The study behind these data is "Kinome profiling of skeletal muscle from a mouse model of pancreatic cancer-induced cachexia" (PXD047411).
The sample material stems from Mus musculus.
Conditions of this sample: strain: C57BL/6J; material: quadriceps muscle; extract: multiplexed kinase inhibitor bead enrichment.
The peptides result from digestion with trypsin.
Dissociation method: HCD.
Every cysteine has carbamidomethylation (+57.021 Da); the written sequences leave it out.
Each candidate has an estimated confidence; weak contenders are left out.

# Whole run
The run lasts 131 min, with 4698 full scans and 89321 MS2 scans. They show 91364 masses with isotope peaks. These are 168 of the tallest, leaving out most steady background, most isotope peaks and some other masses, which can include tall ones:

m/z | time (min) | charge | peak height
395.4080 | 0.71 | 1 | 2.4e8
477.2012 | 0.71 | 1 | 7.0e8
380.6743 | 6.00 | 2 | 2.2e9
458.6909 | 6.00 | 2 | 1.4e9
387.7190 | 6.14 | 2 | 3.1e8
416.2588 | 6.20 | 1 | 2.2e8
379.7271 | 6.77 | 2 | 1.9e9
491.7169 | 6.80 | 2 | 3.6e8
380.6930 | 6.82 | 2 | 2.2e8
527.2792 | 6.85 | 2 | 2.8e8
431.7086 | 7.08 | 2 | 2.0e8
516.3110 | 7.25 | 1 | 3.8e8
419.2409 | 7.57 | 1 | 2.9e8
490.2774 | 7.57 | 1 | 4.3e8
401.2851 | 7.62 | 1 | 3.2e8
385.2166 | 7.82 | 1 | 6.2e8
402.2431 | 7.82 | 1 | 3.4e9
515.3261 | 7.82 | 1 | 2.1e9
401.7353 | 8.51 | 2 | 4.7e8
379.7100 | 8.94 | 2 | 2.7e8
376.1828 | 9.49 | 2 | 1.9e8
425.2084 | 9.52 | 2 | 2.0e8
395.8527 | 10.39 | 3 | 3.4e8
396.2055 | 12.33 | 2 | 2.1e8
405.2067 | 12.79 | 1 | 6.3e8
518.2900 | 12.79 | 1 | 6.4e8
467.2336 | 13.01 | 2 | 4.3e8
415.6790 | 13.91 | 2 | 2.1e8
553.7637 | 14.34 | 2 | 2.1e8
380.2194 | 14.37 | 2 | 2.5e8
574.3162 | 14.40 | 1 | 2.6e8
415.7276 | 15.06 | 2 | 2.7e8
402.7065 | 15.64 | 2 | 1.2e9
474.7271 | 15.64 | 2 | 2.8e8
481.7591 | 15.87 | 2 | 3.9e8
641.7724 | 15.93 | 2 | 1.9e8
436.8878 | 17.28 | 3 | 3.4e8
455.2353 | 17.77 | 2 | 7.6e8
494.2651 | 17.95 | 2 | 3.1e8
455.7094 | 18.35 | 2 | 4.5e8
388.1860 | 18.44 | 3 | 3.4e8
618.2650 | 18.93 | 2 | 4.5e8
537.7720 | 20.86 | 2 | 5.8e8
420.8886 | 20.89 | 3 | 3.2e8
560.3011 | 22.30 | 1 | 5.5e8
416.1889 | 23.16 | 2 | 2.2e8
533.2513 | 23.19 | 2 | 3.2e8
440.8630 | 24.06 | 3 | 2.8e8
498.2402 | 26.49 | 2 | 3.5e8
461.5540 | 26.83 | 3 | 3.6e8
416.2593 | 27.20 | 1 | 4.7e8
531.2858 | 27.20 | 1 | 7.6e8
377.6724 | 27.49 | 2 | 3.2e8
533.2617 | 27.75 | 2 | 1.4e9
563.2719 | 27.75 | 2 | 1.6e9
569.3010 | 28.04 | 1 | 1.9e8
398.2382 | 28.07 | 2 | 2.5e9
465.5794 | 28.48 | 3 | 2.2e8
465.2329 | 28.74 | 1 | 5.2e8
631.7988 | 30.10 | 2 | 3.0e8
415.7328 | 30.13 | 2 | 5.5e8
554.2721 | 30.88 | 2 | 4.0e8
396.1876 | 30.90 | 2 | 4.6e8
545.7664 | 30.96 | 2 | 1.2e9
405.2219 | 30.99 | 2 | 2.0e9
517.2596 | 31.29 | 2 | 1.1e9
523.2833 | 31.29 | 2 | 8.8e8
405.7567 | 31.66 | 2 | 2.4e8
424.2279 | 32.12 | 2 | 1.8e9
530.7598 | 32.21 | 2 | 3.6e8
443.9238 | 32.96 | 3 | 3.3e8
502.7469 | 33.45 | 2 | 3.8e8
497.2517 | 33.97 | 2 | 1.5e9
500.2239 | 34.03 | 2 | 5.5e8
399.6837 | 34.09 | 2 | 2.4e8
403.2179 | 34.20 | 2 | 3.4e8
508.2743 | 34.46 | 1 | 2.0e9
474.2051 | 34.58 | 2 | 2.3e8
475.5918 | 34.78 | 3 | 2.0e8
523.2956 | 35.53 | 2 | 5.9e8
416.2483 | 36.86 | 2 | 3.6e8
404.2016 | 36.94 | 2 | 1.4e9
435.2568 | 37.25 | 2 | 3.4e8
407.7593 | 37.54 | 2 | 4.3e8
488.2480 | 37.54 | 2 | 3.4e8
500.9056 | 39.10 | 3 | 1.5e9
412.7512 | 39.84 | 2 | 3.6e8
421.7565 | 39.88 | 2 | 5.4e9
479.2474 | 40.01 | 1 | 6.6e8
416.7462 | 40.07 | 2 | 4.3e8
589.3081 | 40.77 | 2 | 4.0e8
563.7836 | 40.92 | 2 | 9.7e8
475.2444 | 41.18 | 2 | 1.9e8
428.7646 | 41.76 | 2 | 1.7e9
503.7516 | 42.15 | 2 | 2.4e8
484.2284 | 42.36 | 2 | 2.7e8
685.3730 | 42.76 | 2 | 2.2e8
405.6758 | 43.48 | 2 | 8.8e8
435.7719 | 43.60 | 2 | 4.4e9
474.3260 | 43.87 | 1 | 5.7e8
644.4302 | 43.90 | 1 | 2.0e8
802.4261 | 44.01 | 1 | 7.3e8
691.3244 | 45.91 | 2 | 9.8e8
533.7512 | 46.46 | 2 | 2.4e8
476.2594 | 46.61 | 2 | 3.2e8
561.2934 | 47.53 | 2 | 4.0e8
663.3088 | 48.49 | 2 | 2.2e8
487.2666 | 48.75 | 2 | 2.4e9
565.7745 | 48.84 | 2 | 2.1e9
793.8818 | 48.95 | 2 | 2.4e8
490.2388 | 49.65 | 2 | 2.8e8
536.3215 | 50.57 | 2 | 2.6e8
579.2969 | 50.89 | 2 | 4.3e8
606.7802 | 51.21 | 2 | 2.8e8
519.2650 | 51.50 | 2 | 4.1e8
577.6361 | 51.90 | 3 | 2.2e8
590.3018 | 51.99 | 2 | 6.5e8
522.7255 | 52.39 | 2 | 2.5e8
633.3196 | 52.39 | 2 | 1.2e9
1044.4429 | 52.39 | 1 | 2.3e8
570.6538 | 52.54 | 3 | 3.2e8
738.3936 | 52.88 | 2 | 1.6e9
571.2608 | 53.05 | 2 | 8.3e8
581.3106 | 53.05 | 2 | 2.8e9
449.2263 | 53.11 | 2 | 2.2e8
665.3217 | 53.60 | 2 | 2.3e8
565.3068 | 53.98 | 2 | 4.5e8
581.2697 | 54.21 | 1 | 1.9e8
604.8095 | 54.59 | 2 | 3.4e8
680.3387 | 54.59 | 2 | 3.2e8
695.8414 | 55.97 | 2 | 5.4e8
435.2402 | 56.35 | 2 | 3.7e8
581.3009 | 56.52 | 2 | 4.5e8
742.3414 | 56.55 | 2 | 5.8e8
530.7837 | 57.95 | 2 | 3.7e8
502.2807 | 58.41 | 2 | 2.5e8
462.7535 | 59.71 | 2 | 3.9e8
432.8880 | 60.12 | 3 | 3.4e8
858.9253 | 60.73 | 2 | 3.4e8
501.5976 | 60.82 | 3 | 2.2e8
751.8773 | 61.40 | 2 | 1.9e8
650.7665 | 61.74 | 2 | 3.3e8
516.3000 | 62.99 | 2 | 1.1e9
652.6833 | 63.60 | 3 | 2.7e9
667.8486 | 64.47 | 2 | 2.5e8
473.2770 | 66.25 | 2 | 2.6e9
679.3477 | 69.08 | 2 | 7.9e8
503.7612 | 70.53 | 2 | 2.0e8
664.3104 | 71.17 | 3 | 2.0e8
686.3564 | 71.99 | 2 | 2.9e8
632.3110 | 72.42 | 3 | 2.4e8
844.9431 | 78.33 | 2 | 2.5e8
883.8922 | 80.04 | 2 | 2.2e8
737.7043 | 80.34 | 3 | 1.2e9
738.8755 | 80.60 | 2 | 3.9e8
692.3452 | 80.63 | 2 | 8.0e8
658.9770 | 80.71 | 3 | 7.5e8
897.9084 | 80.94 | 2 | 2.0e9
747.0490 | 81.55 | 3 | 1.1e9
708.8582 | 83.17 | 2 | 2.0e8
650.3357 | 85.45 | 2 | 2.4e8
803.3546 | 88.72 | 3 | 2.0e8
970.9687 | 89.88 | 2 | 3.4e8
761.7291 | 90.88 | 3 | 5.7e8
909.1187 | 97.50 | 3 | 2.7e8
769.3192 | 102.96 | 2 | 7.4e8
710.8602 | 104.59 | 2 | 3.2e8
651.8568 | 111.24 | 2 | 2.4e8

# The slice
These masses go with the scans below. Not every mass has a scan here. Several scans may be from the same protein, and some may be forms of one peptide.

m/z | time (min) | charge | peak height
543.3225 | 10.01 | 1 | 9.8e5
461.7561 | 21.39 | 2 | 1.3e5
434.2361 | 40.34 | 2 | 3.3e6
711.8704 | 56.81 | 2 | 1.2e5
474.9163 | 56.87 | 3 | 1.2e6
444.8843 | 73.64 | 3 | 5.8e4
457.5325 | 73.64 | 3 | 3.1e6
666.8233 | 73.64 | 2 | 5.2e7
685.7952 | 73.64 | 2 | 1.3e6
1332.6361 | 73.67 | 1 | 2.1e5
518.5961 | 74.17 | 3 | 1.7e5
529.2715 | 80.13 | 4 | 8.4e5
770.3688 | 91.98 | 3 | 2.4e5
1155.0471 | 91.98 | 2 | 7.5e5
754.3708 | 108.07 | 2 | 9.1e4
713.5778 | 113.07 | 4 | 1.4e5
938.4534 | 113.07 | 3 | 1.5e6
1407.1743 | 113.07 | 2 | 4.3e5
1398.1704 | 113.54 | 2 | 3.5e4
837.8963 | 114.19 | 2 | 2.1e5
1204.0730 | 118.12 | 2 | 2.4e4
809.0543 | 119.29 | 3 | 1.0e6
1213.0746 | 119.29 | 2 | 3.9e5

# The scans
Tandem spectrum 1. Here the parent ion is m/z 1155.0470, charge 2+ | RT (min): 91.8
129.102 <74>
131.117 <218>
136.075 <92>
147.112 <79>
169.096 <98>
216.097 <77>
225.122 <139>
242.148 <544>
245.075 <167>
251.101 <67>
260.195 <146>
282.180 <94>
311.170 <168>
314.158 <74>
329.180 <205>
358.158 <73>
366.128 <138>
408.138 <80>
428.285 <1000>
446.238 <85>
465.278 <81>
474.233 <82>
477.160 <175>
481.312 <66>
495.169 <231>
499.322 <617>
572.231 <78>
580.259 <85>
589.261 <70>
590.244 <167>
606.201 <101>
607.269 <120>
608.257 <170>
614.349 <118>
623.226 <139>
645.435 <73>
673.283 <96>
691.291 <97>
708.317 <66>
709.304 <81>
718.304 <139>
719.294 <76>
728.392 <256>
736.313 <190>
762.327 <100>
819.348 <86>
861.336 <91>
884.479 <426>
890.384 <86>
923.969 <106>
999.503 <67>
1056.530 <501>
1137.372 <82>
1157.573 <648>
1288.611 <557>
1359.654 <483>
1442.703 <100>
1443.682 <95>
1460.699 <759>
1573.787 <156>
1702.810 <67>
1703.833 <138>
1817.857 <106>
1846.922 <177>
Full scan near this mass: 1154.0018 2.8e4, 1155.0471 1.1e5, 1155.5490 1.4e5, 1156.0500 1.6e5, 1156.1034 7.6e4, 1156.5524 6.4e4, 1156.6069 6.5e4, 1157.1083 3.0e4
What each peak is: 147.112 y1 +K | 260.195 y2 +L | 428.285 y4 +PA | 499.322 y5 +A | 614.349 y6 +D | 728.392 y7 +N | 884.479 y9 +GV | 999.503 y10 +D | 1056.530 y11 +G | 1157.573 y12 +T | 1288.611 y13 +M | 1359.654 y14 +A | 1460.699 y15 +T | 1573.787 y16 +I | 1702.810 y17 +E | 1817.857 y18 +D | 242.148 b2 +LQ | 329.180 b3 +S | 607.269 b5 +YD | 736.313 b6 +E | 129.102 y1-18 | 1442.703 y15-18 | 1443.682 y15-17 | 225.122 b2-17 | 311.170 b3-18 | 474.233 b4-18 | 589.261 b5-18 | 590.244 b5-17 | 718.304 b6-18 | 719.294 b6-17 | 708.317 a6 | 169.096 AP internal | 216.097 QS internal | 245.075 DE internal | 251.101 SY internal | 282.180 PAL internal | 358.158 DEI internal | 366.128 SYD internal | 408.138 YDE internal | 495.169 SYDE internal | 136.075 imm. Y
Peptide candidates:
1. LQSYDEITAMTGDGVNDAPALK [99%]
Source protein: Sarcoplasmic/endoplasmic reticulum calcium ATPase 1 (Atp2a1, Q8R429)

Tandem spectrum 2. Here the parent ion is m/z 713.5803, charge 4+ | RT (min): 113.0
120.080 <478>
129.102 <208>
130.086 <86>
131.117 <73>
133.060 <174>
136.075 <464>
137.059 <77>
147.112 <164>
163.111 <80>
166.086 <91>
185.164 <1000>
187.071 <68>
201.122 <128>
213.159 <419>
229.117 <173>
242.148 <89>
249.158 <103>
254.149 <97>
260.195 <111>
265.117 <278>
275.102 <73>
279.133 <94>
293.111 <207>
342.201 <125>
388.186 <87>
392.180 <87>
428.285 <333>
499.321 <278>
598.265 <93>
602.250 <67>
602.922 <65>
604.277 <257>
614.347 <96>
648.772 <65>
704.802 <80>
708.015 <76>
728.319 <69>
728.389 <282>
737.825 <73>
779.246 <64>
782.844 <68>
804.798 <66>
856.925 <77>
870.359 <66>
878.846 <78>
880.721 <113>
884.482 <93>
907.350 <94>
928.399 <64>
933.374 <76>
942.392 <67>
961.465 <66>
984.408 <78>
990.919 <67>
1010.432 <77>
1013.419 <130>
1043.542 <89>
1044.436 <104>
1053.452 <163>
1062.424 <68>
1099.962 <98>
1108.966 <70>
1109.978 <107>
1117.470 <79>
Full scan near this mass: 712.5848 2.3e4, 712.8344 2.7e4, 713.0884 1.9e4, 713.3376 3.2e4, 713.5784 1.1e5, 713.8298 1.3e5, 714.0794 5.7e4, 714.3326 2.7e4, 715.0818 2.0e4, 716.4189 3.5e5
Relative to scan 1, this peptide measures about 542.21 Da heavier. The peaks in common include scan 1's y1, y2, y4, y5, y6, y7 and y9.
What each peak is: 147.112 y1 +K | 260.195 y2 +L | 428.285 y4 +PA | 499.321 y5 +A | 614.347 y6 +D | 728.389 y7 +N | 884.482 y9 +GV | 598.265 y12(2+) +TGD(+37.96) | 928.399 y18(2+) | 1053.452 y20(2+) +SY | 1117.470 y21(2+) +Q | 213.159 b2 +IV | 342.201 b3 +E | 129.102 y1-18 | 130.086 y1-17 | 1044.436 y20-18(2+) | 1108.966 y21-17(2+) | 185.164 a2 | 187.071 DA internal | 201.122 VE-28 internal | 229.117 VE internal | 242.148 LQ internal | 265.117 EY-28 internal | 275.102 EY-18 internal | 293.111 EY internal | 392.180 VEY internal | 136.075 imm. Y
Peptide candidates:
1. IVEYLQSYDEITAMTGDGVNDAPALK with a potassium ion in place of a proton (+37.956 Da) (unlocalised) [90%]
Source protein: Sarcoplasmic/endoplasmic reticulum calcium ATPase 1 (Atp2a1, Q8R429)

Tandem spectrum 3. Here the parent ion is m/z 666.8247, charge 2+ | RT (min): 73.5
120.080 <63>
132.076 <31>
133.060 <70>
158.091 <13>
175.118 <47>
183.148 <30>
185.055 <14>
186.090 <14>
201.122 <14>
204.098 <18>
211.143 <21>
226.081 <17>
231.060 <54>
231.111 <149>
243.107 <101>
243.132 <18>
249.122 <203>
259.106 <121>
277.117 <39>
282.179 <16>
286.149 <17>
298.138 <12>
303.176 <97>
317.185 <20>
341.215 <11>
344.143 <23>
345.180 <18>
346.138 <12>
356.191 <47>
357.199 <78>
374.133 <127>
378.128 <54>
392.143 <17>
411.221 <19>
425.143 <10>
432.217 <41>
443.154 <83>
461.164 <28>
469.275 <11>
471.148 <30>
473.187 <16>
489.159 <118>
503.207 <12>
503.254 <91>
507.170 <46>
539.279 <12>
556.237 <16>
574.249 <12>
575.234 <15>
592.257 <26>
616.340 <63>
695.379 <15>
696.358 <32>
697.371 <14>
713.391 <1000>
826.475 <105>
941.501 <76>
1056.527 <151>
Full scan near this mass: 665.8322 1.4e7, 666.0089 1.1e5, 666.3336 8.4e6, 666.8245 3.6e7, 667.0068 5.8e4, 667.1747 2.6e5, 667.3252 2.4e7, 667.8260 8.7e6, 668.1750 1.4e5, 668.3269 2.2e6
What each peak is: 175.118 y1 +R | 303.176 y2 +Q | 432.217 y3 +E | 503.254 y4 +A | 616.340 y5 +L | 713.391 y6 +P | 357.199 y6(2+) | 826.475 y7 +L | 941.501 y8 +D | 1056.527 y9 +D | 277.117 b2 +EF | 392.143 b3 +D | 507.170 b4 +D | 158.091 y1-17 | 286.149 y2-17 | 695.379 y6-18 | 696.358 y6-17 | 259.106 b2-18 | 374.133 b3-18 | 489.159 b4-18 | 249.122 a2 | 183.148 LP-28 internal | 211.143 LP internal | 231.060 DD internal | 282.179 PLA internal | 344.143 DDL internal | 378.128 FDD internal | 411.221 PLAE internal | 539.279 PLAEQ internal | 120.080 imm. F
Peptide candidates:
1. EFDDLPLAEQR [99%]
Source protein: Sarcoplasmic/endoplasmic reticulum calcium ATPase 1 (Atp2a1, Q8R429)

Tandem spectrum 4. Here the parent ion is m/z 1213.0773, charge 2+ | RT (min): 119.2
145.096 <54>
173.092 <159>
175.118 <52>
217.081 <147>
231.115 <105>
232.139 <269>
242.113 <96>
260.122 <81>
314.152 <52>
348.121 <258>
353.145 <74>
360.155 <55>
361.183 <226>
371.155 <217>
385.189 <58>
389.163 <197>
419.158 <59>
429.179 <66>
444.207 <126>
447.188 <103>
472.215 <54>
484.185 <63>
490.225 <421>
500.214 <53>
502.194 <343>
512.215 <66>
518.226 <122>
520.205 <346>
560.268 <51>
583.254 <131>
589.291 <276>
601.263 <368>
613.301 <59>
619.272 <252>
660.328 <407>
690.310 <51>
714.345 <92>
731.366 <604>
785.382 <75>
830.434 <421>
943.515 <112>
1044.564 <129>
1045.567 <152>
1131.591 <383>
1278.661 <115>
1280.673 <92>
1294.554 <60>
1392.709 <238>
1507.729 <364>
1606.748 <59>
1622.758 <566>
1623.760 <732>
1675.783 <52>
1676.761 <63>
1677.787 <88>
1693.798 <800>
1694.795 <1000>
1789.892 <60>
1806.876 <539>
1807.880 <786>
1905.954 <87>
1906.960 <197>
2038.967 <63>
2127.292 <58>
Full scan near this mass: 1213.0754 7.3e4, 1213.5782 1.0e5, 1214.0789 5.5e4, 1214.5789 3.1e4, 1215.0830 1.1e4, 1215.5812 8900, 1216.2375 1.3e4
What each peak is: 175.118 y1 +R | 232.139 y2 +G | 361.183 y3 +E | 490.225 y4 +E | 589.291 y5 +V | 660.328 y6 +A | 731.366 y7 +A | 830.434 y8 +V | 943.515 y9 +I | 1044.564 y10 +T | 1131.591 y11 +S | 1278.661 y12 +F | 1392.709 y13 +N | 1507.729 y14 +D | 1622.758 y15 +D | 1693.798 y16 +A | 1806.876 y17 +L | 1905.954 y18 +V | 173.092 b2 +TA | 260.122 b3 +S | 389.163 b4 +E | 520.205 b5 +M | 619.272 b6 +V | 1294.554 b12 | 1694.795 b16 | 472.215 y4-18 | 1675.783 y16-18 | 242.113 b3-18 | 371.155 b4-18 | 502.194 b5-18 | 601.263 b6-18 | 714.345 b7-18 | 785.382 b8-18 | 1676.761 b16-18 | 145.096 a2 | 217.081 SE internal | 231.115 MV internal | 348.121 SEM internal | 360.155 EMV internal | 419.158 ASEM internal | 447.188 SEMV internal | 1045.567 y10 isotope | 1623.760 y15 isotope | 1807.880 y17 isotope | 1906.960 y18 isotope
Peptide candidates:
1. TASEMVLADDNFSTIVAAVEEGR [99%]
Source protein: Sarcoplasmic/endoplasmic reticulum calcium ATPase 1 (Atp2a1, Q8R429) (or a close relative)

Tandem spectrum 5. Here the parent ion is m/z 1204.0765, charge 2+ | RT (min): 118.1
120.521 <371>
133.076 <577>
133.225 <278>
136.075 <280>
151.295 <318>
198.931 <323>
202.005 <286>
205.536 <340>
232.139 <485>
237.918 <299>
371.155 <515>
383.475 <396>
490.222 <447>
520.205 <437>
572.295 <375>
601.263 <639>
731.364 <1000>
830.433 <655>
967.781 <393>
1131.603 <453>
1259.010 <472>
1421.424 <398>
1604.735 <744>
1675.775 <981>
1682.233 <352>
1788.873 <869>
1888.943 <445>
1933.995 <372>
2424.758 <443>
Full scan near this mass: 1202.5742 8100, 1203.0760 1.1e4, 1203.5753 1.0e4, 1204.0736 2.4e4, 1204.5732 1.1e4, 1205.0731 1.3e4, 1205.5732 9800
What each peak is: 232.139 y2 +GR | 490.222 y4 +EE | 731.364 y7 +AAV | 830.433 y8 +V | 1131.603 y11 +STI | 1604.735 y15 | 1675.775 y16 +A | 1788.873 y17 +L | 520.205 b5 | 371.155 b4-18 | 601.263 b6-18
Peptide candidates:
1. TASEMVLADD(-18.01)NFSTIVAAVEEGR [20%]
2. TASEMVLAD(-18.01)DNFSTIVAAVEEGR [20%]
3. none of these [60%]
Too few site-determining ions to place the modification firmly.
Source protein: Sarcoplasmic/endoplasmic reticulum calcium ATPase 1 (Atp2a1, Q8R429) (or a close relative), if the peptide is right

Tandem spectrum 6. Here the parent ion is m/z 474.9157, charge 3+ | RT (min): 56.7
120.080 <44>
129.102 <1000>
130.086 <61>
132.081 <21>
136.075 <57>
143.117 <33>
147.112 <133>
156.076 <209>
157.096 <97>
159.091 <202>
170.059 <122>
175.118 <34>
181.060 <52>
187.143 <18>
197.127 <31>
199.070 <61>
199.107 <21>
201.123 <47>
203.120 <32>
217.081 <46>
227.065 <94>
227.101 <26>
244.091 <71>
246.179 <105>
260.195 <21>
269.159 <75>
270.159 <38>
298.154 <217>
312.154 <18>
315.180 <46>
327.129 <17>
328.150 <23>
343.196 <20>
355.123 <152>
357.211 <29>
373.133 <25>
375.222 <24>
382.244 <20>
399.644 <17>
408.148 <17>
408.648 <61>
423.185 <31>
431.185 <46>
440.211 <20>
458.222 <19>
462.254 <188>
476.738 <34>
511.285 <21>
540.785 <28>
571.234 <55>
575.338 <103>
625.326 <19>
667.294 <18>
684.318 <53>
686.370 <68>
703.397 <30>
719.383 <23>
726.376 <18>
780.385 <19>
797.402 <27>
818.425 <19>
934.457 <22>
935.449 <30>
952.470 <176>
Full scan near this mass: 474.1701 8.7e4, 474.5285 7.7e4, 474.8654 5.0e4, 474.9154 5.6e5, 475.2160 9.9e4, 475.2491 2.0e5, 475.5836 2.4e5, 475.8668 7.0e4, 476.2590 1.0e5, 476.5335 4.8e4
What each peak is: 156.076 y1 +H | 269.159 y2 +L | 382.244 y3 +I | 511.285 y4 +E | 625.326 y5 +N | 726.376 y6 +T | 952.470 y8 +PE | 476.738 y8(2+) | 540.785 y9(2+) +K | 157.096 b2 +GV | 934.457 y8-18 | 935.449 y8-17 | 129.102 a2 | 315.180 a3 | 199.107 PE-28 internal | 227.101 PE internal | 244.091 NE internal | 328.150 PET internal | 458.222 TNEI internal | 571.234 PETNE internal | 684.318 PETNEI internal | 159.091 imm. W
Peptide candidates:
1. GVWKPETNEILH [99%]
Source protein: Trimeric intracellular cation channel type A (Tmem38a, Q3TMP8)

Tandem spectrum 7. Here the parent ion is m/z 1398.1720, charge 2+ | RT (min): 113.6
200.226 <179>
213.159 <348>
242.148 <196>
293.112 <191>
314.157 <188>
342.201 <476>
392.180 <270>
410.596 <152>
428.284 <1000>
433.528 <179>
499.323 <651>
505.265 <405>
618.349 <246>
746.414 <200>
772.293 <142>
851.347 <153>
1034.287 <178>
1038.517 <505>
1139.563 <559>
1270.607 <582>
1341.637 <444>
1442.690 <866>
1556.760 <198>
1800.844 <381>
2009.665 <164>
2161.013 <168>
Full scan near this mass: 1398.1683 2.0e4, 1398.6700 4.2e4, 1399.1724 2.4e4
What each peak is: 428.284 y4 | 499.323 y5 +A | 1038.517 y11 | 1139.563 y12 +T | 1270.607 y13 +M | 1341.637 y14 +A | 1442.690 y15 +T | 213.159 b2 +IV | 342.201 b3 +E | 505.265 b4 +Y | 618.349 b5 +L | 242.148 LQ internal | 293.112 EY internal | 392.180 VEY internal
Peptide candidates:
1. IVEYLQSYDEITAMTGD(-18.01)GVNDAPALK [20%]
2. IVEYLQSYDEITAMTGDGVND(-18.01)APALK [20%]
3. none of these [60%]
Too few site-determining ions to place the modification firmly.
Source protein: Sarcoplasmic/endoplasmic reticulum calcium ATPase 1 (Atp2a1, Q8R429), if the peptide is right

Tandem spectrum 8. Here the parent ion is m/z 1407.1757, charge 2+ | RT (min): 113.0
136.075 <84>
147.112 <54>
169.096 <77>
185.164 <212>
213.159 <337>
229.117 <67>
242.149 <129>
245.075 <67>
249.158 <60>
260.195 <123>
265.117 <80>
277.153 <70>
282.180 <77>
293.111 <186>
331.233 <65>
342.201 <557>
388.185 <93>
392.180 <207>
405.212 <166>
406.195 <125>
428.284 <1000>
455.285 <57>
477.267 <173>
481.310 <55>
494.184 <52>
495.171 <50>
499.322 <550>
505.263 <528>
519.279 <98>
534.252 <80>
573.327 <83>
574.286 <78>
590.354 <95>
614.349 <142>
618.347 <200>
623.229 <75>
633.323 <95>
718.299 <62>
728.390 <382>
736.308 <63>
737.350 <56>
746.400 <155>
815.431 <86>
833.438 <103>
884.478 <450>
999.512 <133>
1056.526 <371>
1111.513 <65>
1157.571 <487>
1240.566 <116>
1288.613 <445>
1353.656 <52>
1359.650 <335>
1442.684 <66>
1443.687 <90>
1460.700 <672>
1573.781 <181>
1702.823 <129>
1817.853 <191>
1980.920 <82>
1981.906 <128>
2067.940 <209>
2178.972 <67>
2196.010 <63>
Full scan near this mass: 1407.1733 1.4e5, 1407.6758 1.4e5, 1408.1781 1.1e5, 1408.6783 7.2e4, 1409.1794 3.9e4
Relative to scan 2, this peptide measures about 37.96 Da lighter. The peaks in common include that scan's b3, y1, y2, y4, y5, y6, y7 and y9.
What each peak is: 147.112 y1 +K | 260.195 y2 +L | 331.233 y3 +A | 428.284 y4 +P | 499.322 y5 +A | 614.349 y6 +D | 728.390 y7 +N | 884.478 y9 +GV | 999.512 y10 +D | 1056.526 y11 +G | 1157.571 y12 +T | 1288.613 y13 +M | 1359.650 y14 +A | 1460.700 y15 +T | 1573.781 y16 +I | 1702.823 y17 +E | 1817.853 y18 +D | 1980.920 y19 +Y | 2067.940 y20 +S | 2196.010 y21 +Q | 213.159 b2 +IV | 342.201 b3 +E | 505.263 b4 +Y | 618.347 b5 +L | 746.400 b6 +Q | 833.438 b7 +S | 1240.566 b10 +YDE | 1353.656 b11 +I | 1442.684 y15-18 | 2178.972 y21-17 | 815.431 b7-18 | 185.164 a2 | 477.267 a4 | 590.354 a5 | 169.096 AP internal | 229.117 VE internal | 242.149 LQ internal | 245.075 DE internal | 249.158 YL-28 internal | 265.117 EY-28 internal | 277.153 YL internal | 282.180 PAL internal | 293.111 EY internal | 388.185 EYL-18 internal | 392.180 VEY internal | 405.212 YLQ internal | 406.195 EYL internal | 494.184 QSYD internal | 495.171 SYDE internal | 534.252 EYLQ internal | 136.075 imm. Y | 1443.687 y15-18 isotope
Peptide candidates:
1. IVEYLQSYDEITAMTGDGVNDAPALK [99%]
Source protein: Sarcoplasmic/endoplasmic reticulum calcium ATPase 1 (Atp2a1, Q8R429)

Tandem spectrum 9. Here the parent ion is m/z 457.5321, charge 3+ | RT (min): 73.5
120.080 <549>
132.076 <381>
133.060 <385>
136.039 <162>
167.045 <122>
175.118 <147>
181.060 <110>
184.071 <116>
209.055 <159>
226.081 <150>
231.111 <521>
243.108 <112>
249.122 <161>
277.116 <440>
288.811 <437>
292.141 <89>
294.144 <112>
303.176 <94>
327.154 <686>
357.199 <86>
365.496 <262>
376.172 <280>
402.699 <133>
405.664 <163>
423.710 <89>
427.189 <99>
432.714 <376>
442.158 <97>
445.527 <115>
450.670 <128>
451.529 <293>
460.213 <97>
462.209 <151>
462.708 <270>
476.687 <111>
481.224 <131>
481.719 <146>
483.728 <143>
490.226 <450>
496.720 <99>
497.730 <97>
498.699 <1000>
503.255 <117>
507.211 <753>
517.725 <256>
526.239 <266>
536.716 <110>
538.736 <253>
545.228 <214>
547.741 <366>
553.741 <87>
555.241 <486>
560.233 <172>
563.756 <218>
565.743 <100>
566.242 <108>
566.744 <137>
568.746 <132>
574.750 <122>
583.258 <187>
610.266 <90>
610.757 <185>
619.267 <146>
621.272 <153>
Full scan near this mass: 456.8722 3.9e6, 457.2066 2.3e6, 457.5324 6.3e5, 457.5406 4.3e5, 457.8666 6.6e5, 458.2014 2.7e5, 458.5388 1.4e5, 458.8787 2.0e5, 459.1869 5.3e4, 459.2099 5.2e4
Compared with scan 3, the neutral mass is about 37.94 Da heavier. The peaks in common include scan 3's b2, y1, y2, y4 and y6(2+).
What each peak is: 175.118 y1 +R | 303.176 y2 +Q | 503.255 y4 +AE | 357.199 y6(2+) +PL | 490.226 y8(2+) +D(+37.95)L | 327.154 y8(3+) | 547.741 y9(2+) +D | 365.496 y9(3+) | 621.272 y10(2+) +F | 277.116 b2 +EF | 481.224 y8-18(2+) | 481.719 y8-17(2+) | 538.736 y9-18(2+) | 249.122 a2 | 451.529 parent-18(3+) | 120.080 imm. F
Peptide candidates:
1. EFDDLPLAEQR with a calcium ion in place of two protons (+37.947 Da) (unlocalised) [90%]
Source protein: Sarcoplasmic/endoplasmic reticulum calcium ATPase 1 (Atp2a1, Q8R429)

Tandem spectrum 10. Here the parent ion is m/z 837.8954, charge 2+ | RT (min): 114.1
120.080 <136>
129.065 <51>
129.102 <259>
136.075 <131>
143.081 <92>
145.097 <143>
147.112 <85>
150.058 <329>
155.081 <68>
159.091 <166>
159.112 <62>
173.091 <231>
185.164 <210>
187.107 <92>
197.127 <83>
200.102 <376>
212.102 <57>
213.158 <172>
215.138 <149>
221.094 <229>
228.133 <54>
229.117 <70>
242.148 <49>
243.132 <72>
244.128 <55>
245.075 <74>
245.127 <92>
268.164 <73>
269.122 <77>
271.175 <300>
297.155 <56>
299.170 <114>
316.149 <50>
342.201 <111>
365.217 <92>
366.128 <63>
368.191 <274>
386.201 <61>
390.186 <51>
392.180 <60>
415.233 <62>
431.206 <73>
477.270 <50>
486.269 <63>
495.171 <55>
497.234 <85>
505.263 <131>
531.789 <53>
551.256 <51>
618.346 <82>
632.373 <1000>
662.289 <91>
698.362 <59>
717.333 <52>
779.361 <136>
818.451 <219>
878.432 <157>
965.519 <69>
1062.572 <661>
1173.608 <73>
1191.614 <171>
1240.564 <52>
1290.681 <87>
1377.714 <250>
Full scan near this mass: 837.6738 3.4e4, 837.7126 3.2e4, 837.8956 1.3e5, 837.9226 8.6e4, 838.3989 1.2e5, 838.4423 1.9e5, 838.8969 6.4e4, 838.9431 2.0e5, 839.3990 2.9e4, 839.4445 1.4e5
Relative to scan 8, the neutral mass is about 1138.56 Da lighter. Recurring here: scan 8's b2, b3, b4, b5 and b10. Moved by the same mass: scan 8's y13 to 150.058 (y1 here), y14 to 221.094 (y2 here).
What each peak is: 150.058 y1 +M | 221.094 y2 +A | 213.158 b2 +IV | 342.201 b3 +E | 505.263 b4 +Y | 618.346 b5 +L | 1240.564 b10 | 185.164 a2 | 477.270 a4 | 136.075 imm. Y
Peptide candidates:
1. IVEYLQSYDEITAM [99%]
Source protein: Sarcoplasmic/endoplasmic reticulum calcium ATPase 1 (Atp2a1, Q8R429)

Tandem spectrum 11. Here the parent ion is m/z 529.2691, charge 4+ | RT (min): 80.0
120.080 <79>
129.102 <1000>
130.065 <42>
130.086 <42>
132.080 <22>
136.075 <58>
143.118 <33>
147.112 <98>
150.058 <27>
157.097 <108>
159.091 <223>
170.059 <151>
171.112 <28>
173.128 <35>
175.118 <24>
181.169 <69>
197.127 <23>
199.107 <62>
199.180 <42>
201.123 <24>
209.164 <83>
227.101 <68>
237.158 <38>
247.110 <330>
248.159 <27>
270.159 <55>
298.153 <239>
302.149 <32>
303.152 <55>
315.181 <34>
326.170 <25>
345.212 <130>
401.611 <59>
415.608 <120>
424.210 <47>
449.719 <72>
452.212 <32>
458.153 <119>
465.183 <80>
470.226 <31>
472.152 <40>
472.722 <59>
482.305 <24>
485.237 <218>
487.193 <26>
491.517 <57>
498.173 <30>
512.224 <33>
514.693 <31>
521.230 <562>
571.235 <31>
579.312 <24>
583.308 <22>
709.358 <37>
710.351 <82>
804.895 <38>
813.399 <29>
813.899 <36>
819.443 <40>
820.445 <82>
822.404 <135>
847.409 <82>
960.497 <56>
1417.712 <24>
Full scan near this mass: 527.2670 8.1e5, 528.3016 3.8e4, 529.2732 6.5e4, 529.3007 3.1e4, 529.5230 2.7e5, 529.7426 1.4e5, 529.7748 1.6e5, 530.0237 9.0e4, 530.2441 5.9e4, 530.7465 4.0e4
Relative to scan 6, the neutral mass is about 691.32 Da heavier. Recurring here: scan 6's b2. Moved by the same mass, divided by the ion's charge: scan 6's y1 to 847.409 (y7 here), y2 to 960.497 (y8 here), y6 to 1417.712 (y12 here), y8(2+) to 822.404 (y14(2+) here).
What each peak is: 147.112 y1 +K | 248.159 y2 +T | 345.212 y3 +P | 579.312 y5 +SF | 710.351 y6 +M | 847.409 y7 +H | 424.210 y7(2+) | 960.497 y8 +L | 1417.712 y12 | 709.358 y12(2+) | 822.404 y14(2+) +PE | 157.097 b2 +GV | 130.086 y1-17 | 813.399 y14-18(2+) | 813.899 y14-17(2+) | 129.102 a2 | 315.181 a3 | 171.112 PT-28 internal | 199.107 PT internal | 227.101 PE internal | 571.235 PETNE internal | 120.080 imm. F | 159.091 imm. W
Peptide candidates:
1. GVWKPETNEILHMSFPTK [99%]
Source protein: Trimeric intracellular cation channel type A (Tmem38a, Q3TMP8)

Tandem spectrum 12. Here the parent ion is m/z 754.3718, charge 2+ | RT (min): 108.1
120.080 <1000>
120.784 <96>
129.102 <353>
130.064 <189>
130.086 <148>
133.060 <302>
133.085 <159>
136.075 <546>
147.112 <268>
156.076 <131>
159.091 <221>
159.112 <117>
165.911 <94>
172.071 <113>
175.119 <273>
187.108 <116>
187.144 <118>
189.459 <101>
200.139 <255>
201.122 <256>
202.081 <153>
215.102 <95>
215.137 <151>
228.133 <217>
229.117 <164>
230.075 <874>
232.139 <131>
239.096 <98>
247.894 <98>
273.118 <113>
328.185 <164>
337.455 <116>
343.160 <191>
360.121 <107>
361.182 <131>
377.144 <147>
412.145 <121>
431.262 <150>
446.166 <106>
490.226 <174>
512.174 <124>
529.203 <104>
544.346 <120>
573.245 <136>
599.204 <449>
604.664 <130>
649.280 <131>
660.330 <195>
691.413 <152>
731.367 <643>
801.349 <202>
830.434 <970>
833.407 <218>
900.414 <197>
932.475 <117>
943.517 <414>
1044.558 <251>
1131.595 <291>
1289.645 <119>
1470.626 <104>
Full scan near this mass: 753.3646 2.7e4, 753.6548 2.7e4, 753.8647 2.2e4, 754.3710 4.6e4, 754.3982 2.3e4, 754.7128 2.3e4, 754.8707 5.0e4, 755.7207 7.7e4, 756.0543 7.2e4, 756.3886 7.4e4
Compared with scan 4, the neutral mass is about 917.41 Da lighter. The peaks in common include that scan's y3, y4, y6, y7, y8, y9, y10 and y11. Moved by the same mass: that scan's b12 to 377.144 (b3 here).
What each peak is: 175.119 y1 +R | 232.139 y2 +G | 361.182 y3 +E | 490.226 y4 +E | 660.330 y6 +AV | 731.367 y7 +A | 830.434 y8 +V | 943.517 y9 +I | 1044.558 y10 +T | 1131.595 y11 +S | 230.075 b2 +DN | 377.144 b3 +F | 360.121 b3-17 | 446.166 b4-18 | 202.081 a2 | 187.144 TI-28 internal | 201.122 VE-28 internal | 215.137 TI internal | 229.117 VE internal | 120.080 imm. F
Peptide candidates:
1. DNFSTIVAAVEEGR [99%]
Source protein: Sarcoplasmic/endoplasmic reticulum calcium ATPase 1 (Atp2a1, Q8R429) (or a close relative)

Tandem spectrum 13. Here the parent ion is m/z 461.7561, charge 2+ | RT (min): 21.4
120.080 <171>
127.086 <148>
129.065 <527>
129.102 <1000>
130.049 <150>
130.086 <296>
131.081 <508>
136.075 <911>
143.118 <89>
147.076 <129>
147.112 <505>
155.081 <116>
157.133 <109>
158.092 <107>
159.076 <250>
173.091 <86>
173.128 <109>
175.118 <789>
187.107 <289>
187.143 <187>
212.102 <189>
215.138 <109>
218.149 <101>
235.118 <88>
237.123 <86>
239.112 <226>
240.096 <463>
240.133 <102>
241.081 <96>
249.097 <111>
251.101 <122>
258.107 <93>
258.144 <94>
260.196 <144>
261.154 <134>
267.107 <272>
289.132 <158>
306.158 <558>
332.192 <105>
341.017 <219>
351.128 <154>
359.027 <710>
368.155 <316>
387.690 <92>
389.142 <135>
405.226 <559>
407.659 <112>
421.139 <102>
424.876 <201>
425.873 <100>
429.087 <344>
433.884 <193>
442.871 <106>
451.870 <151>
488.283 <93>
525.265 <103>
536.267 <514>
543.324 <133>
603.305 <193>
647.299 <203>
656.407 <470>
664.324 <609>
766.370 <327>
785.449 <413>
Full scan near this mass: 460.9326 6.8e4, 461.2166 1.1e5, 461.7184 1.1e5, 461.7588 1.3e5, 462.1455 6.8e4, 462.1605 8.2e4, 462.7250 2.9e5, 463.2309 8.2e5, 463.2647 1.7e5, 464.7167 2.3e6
What each peak is: 175.118 y1 +R | 543.324 y5 | 656.407 y6 +L | 785.449 y7 +E | 267.107 b2 +HE | 158.092 y1-17 | 249.097 b2-18 | 239.112 a2
Peptide candidates:
1. HELSPALR [99%]
Source protein: FH1/FH2 domain-containing protein 1 (Fhod1, Q6P9Q4)

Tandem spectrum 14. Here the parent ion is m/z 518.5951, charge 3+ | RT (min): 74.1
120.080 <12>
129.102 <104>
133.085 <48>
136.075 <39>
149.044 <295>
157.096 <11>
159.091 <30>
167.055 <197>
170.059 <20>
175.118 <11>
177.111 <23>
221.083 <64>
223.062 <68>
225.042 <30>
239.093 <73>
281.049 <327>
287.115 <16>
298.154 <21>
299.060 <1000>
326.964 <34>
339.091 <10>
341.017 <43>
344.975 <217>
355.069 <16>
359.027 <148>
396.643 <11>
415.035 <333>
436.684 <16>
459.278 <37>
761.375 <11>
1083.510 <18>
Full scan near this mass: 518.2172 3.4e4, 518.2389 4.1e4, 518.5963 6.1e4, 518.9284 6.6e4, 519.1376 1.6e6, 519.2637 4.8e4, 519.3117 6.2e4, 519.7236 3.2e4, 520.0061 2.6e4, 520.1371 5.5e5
Compared with scan 6, the neutral mass is about 131.04 Da heavier. Shared peaks include that scan's b2. Shifted by that mass: that scan's y1 to 287.115 (y2 here), y8 to 1083.510 (y9 here).
What each peak is: 287.115 y2 +HM | 1083.510 y9 | 157.096 b2 +GV | 129.102 a2 | 159.091 imm. W
Peptide candidates:
1. GVWKPETNEILHM [70%]
2. none of these [30%]
Source protein: Trimeric intracellular cation channel type A (Tmem38a, Q3TMP8), if the peptide is right

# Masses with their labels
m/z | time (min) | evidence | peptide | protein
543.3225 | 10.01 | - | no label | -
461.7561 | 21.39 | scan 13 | HELSPALR | Fhod1
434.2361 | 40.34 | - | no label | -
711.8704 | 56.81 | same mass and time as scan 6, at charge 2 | GVWKPETNEILH | Tmem38a
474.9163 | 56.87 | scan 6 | GVWKPETNEILH | Tmem38a
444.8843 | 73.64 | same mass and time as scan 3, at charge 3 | EFDDLPLAEQR | Atp2a1
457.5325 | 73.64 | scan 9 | EFDDLPLAEQR, carrying a calcium ion in place of two protons (+37.947 Da) at an undetermined site | Atp2a1
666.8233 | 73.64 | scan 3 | EFDDLPLAEQR | Atp2a1
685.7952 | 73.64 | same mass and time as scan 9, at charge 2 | EFDDLPLAEQR and a calcium ion in place of two protons (+37.947 Da), position not fixed by the fragments | Atp2a1
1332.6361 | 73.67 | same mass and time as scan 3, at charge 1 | EFDDLPLAEQR | Atp2a1
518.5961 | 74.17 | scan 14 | GVWKPETNEILHM (uncertain) | Tmem38a, if the peptide is right
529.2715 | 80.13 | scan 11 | GVWKPETNEILHMSFPTK | Tmem38a
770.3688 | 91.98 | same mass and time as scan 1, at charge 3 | LQSYDEITAMTGDGVNDAPALK | Atp2a1
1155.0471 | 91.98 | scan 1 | LQSYDEITAMTGDGVNDAPALK | Atp2a1
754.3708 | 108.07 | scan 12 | DNFSTIVAAVEEGR | Atp2a1 (or a close relative)
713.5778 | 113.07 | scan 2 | IVEYLQSYDEITAMTGDGVNDAPALK with a potassium ion in place of a proton (+37.956 Da); the site is not settled | Atp2a1
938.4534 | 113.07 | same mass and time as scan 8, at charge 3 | IVEYLQSYDEITAMTGDGVNDAPALK | Atp2a1
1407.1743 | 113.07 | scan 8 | IVEYLQSYDEITAMTGDGVNDAPALK | Atp2a1
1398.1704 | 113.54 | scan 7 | IVEYLQSYDEITAMTGD(-18.01)GVNDAPALK (only a guess) | Atp2a1, if the peptide is right
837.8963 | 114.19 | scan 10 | IVEYLQSYDEITAM | Atp2a1
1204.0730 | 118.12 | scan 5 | TASEMVLADD(-18.01)NFSTIVAAVEEGR (only a guess) | Atp2a1 (or a close relative), if the peptide is right
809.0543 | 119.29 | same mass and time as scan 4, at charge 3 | TASEMVLADDNFSTIVAAVEEGR | Atp2a1 (or a close relative)
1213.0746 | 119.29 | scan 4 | TASEMVLADDNFSTIVAAVEEGR | Atp2a1 (or a close relative)

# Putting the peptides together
- Scans 1, 2, 3, 4, 8, 9, 10 and 12: 6 peptides of Sarcoplasmic/endoplasmic reticulum calcium ATPase 1 (Atp2a1, Q8R429). These scans cover residues 657-667, 687-712 and 729-751 of its 994 residues. 2 of the peptides could also come from a close relative. Scans 5 and 7 may belong here too.
- Scans 6 and 11: 2 peptides of Trimeric intracellular cation channel type A (Tmem38a, Q3TMP8). These scans cover residues 171-188 of its 298 residues. Scan 14 may belong here too.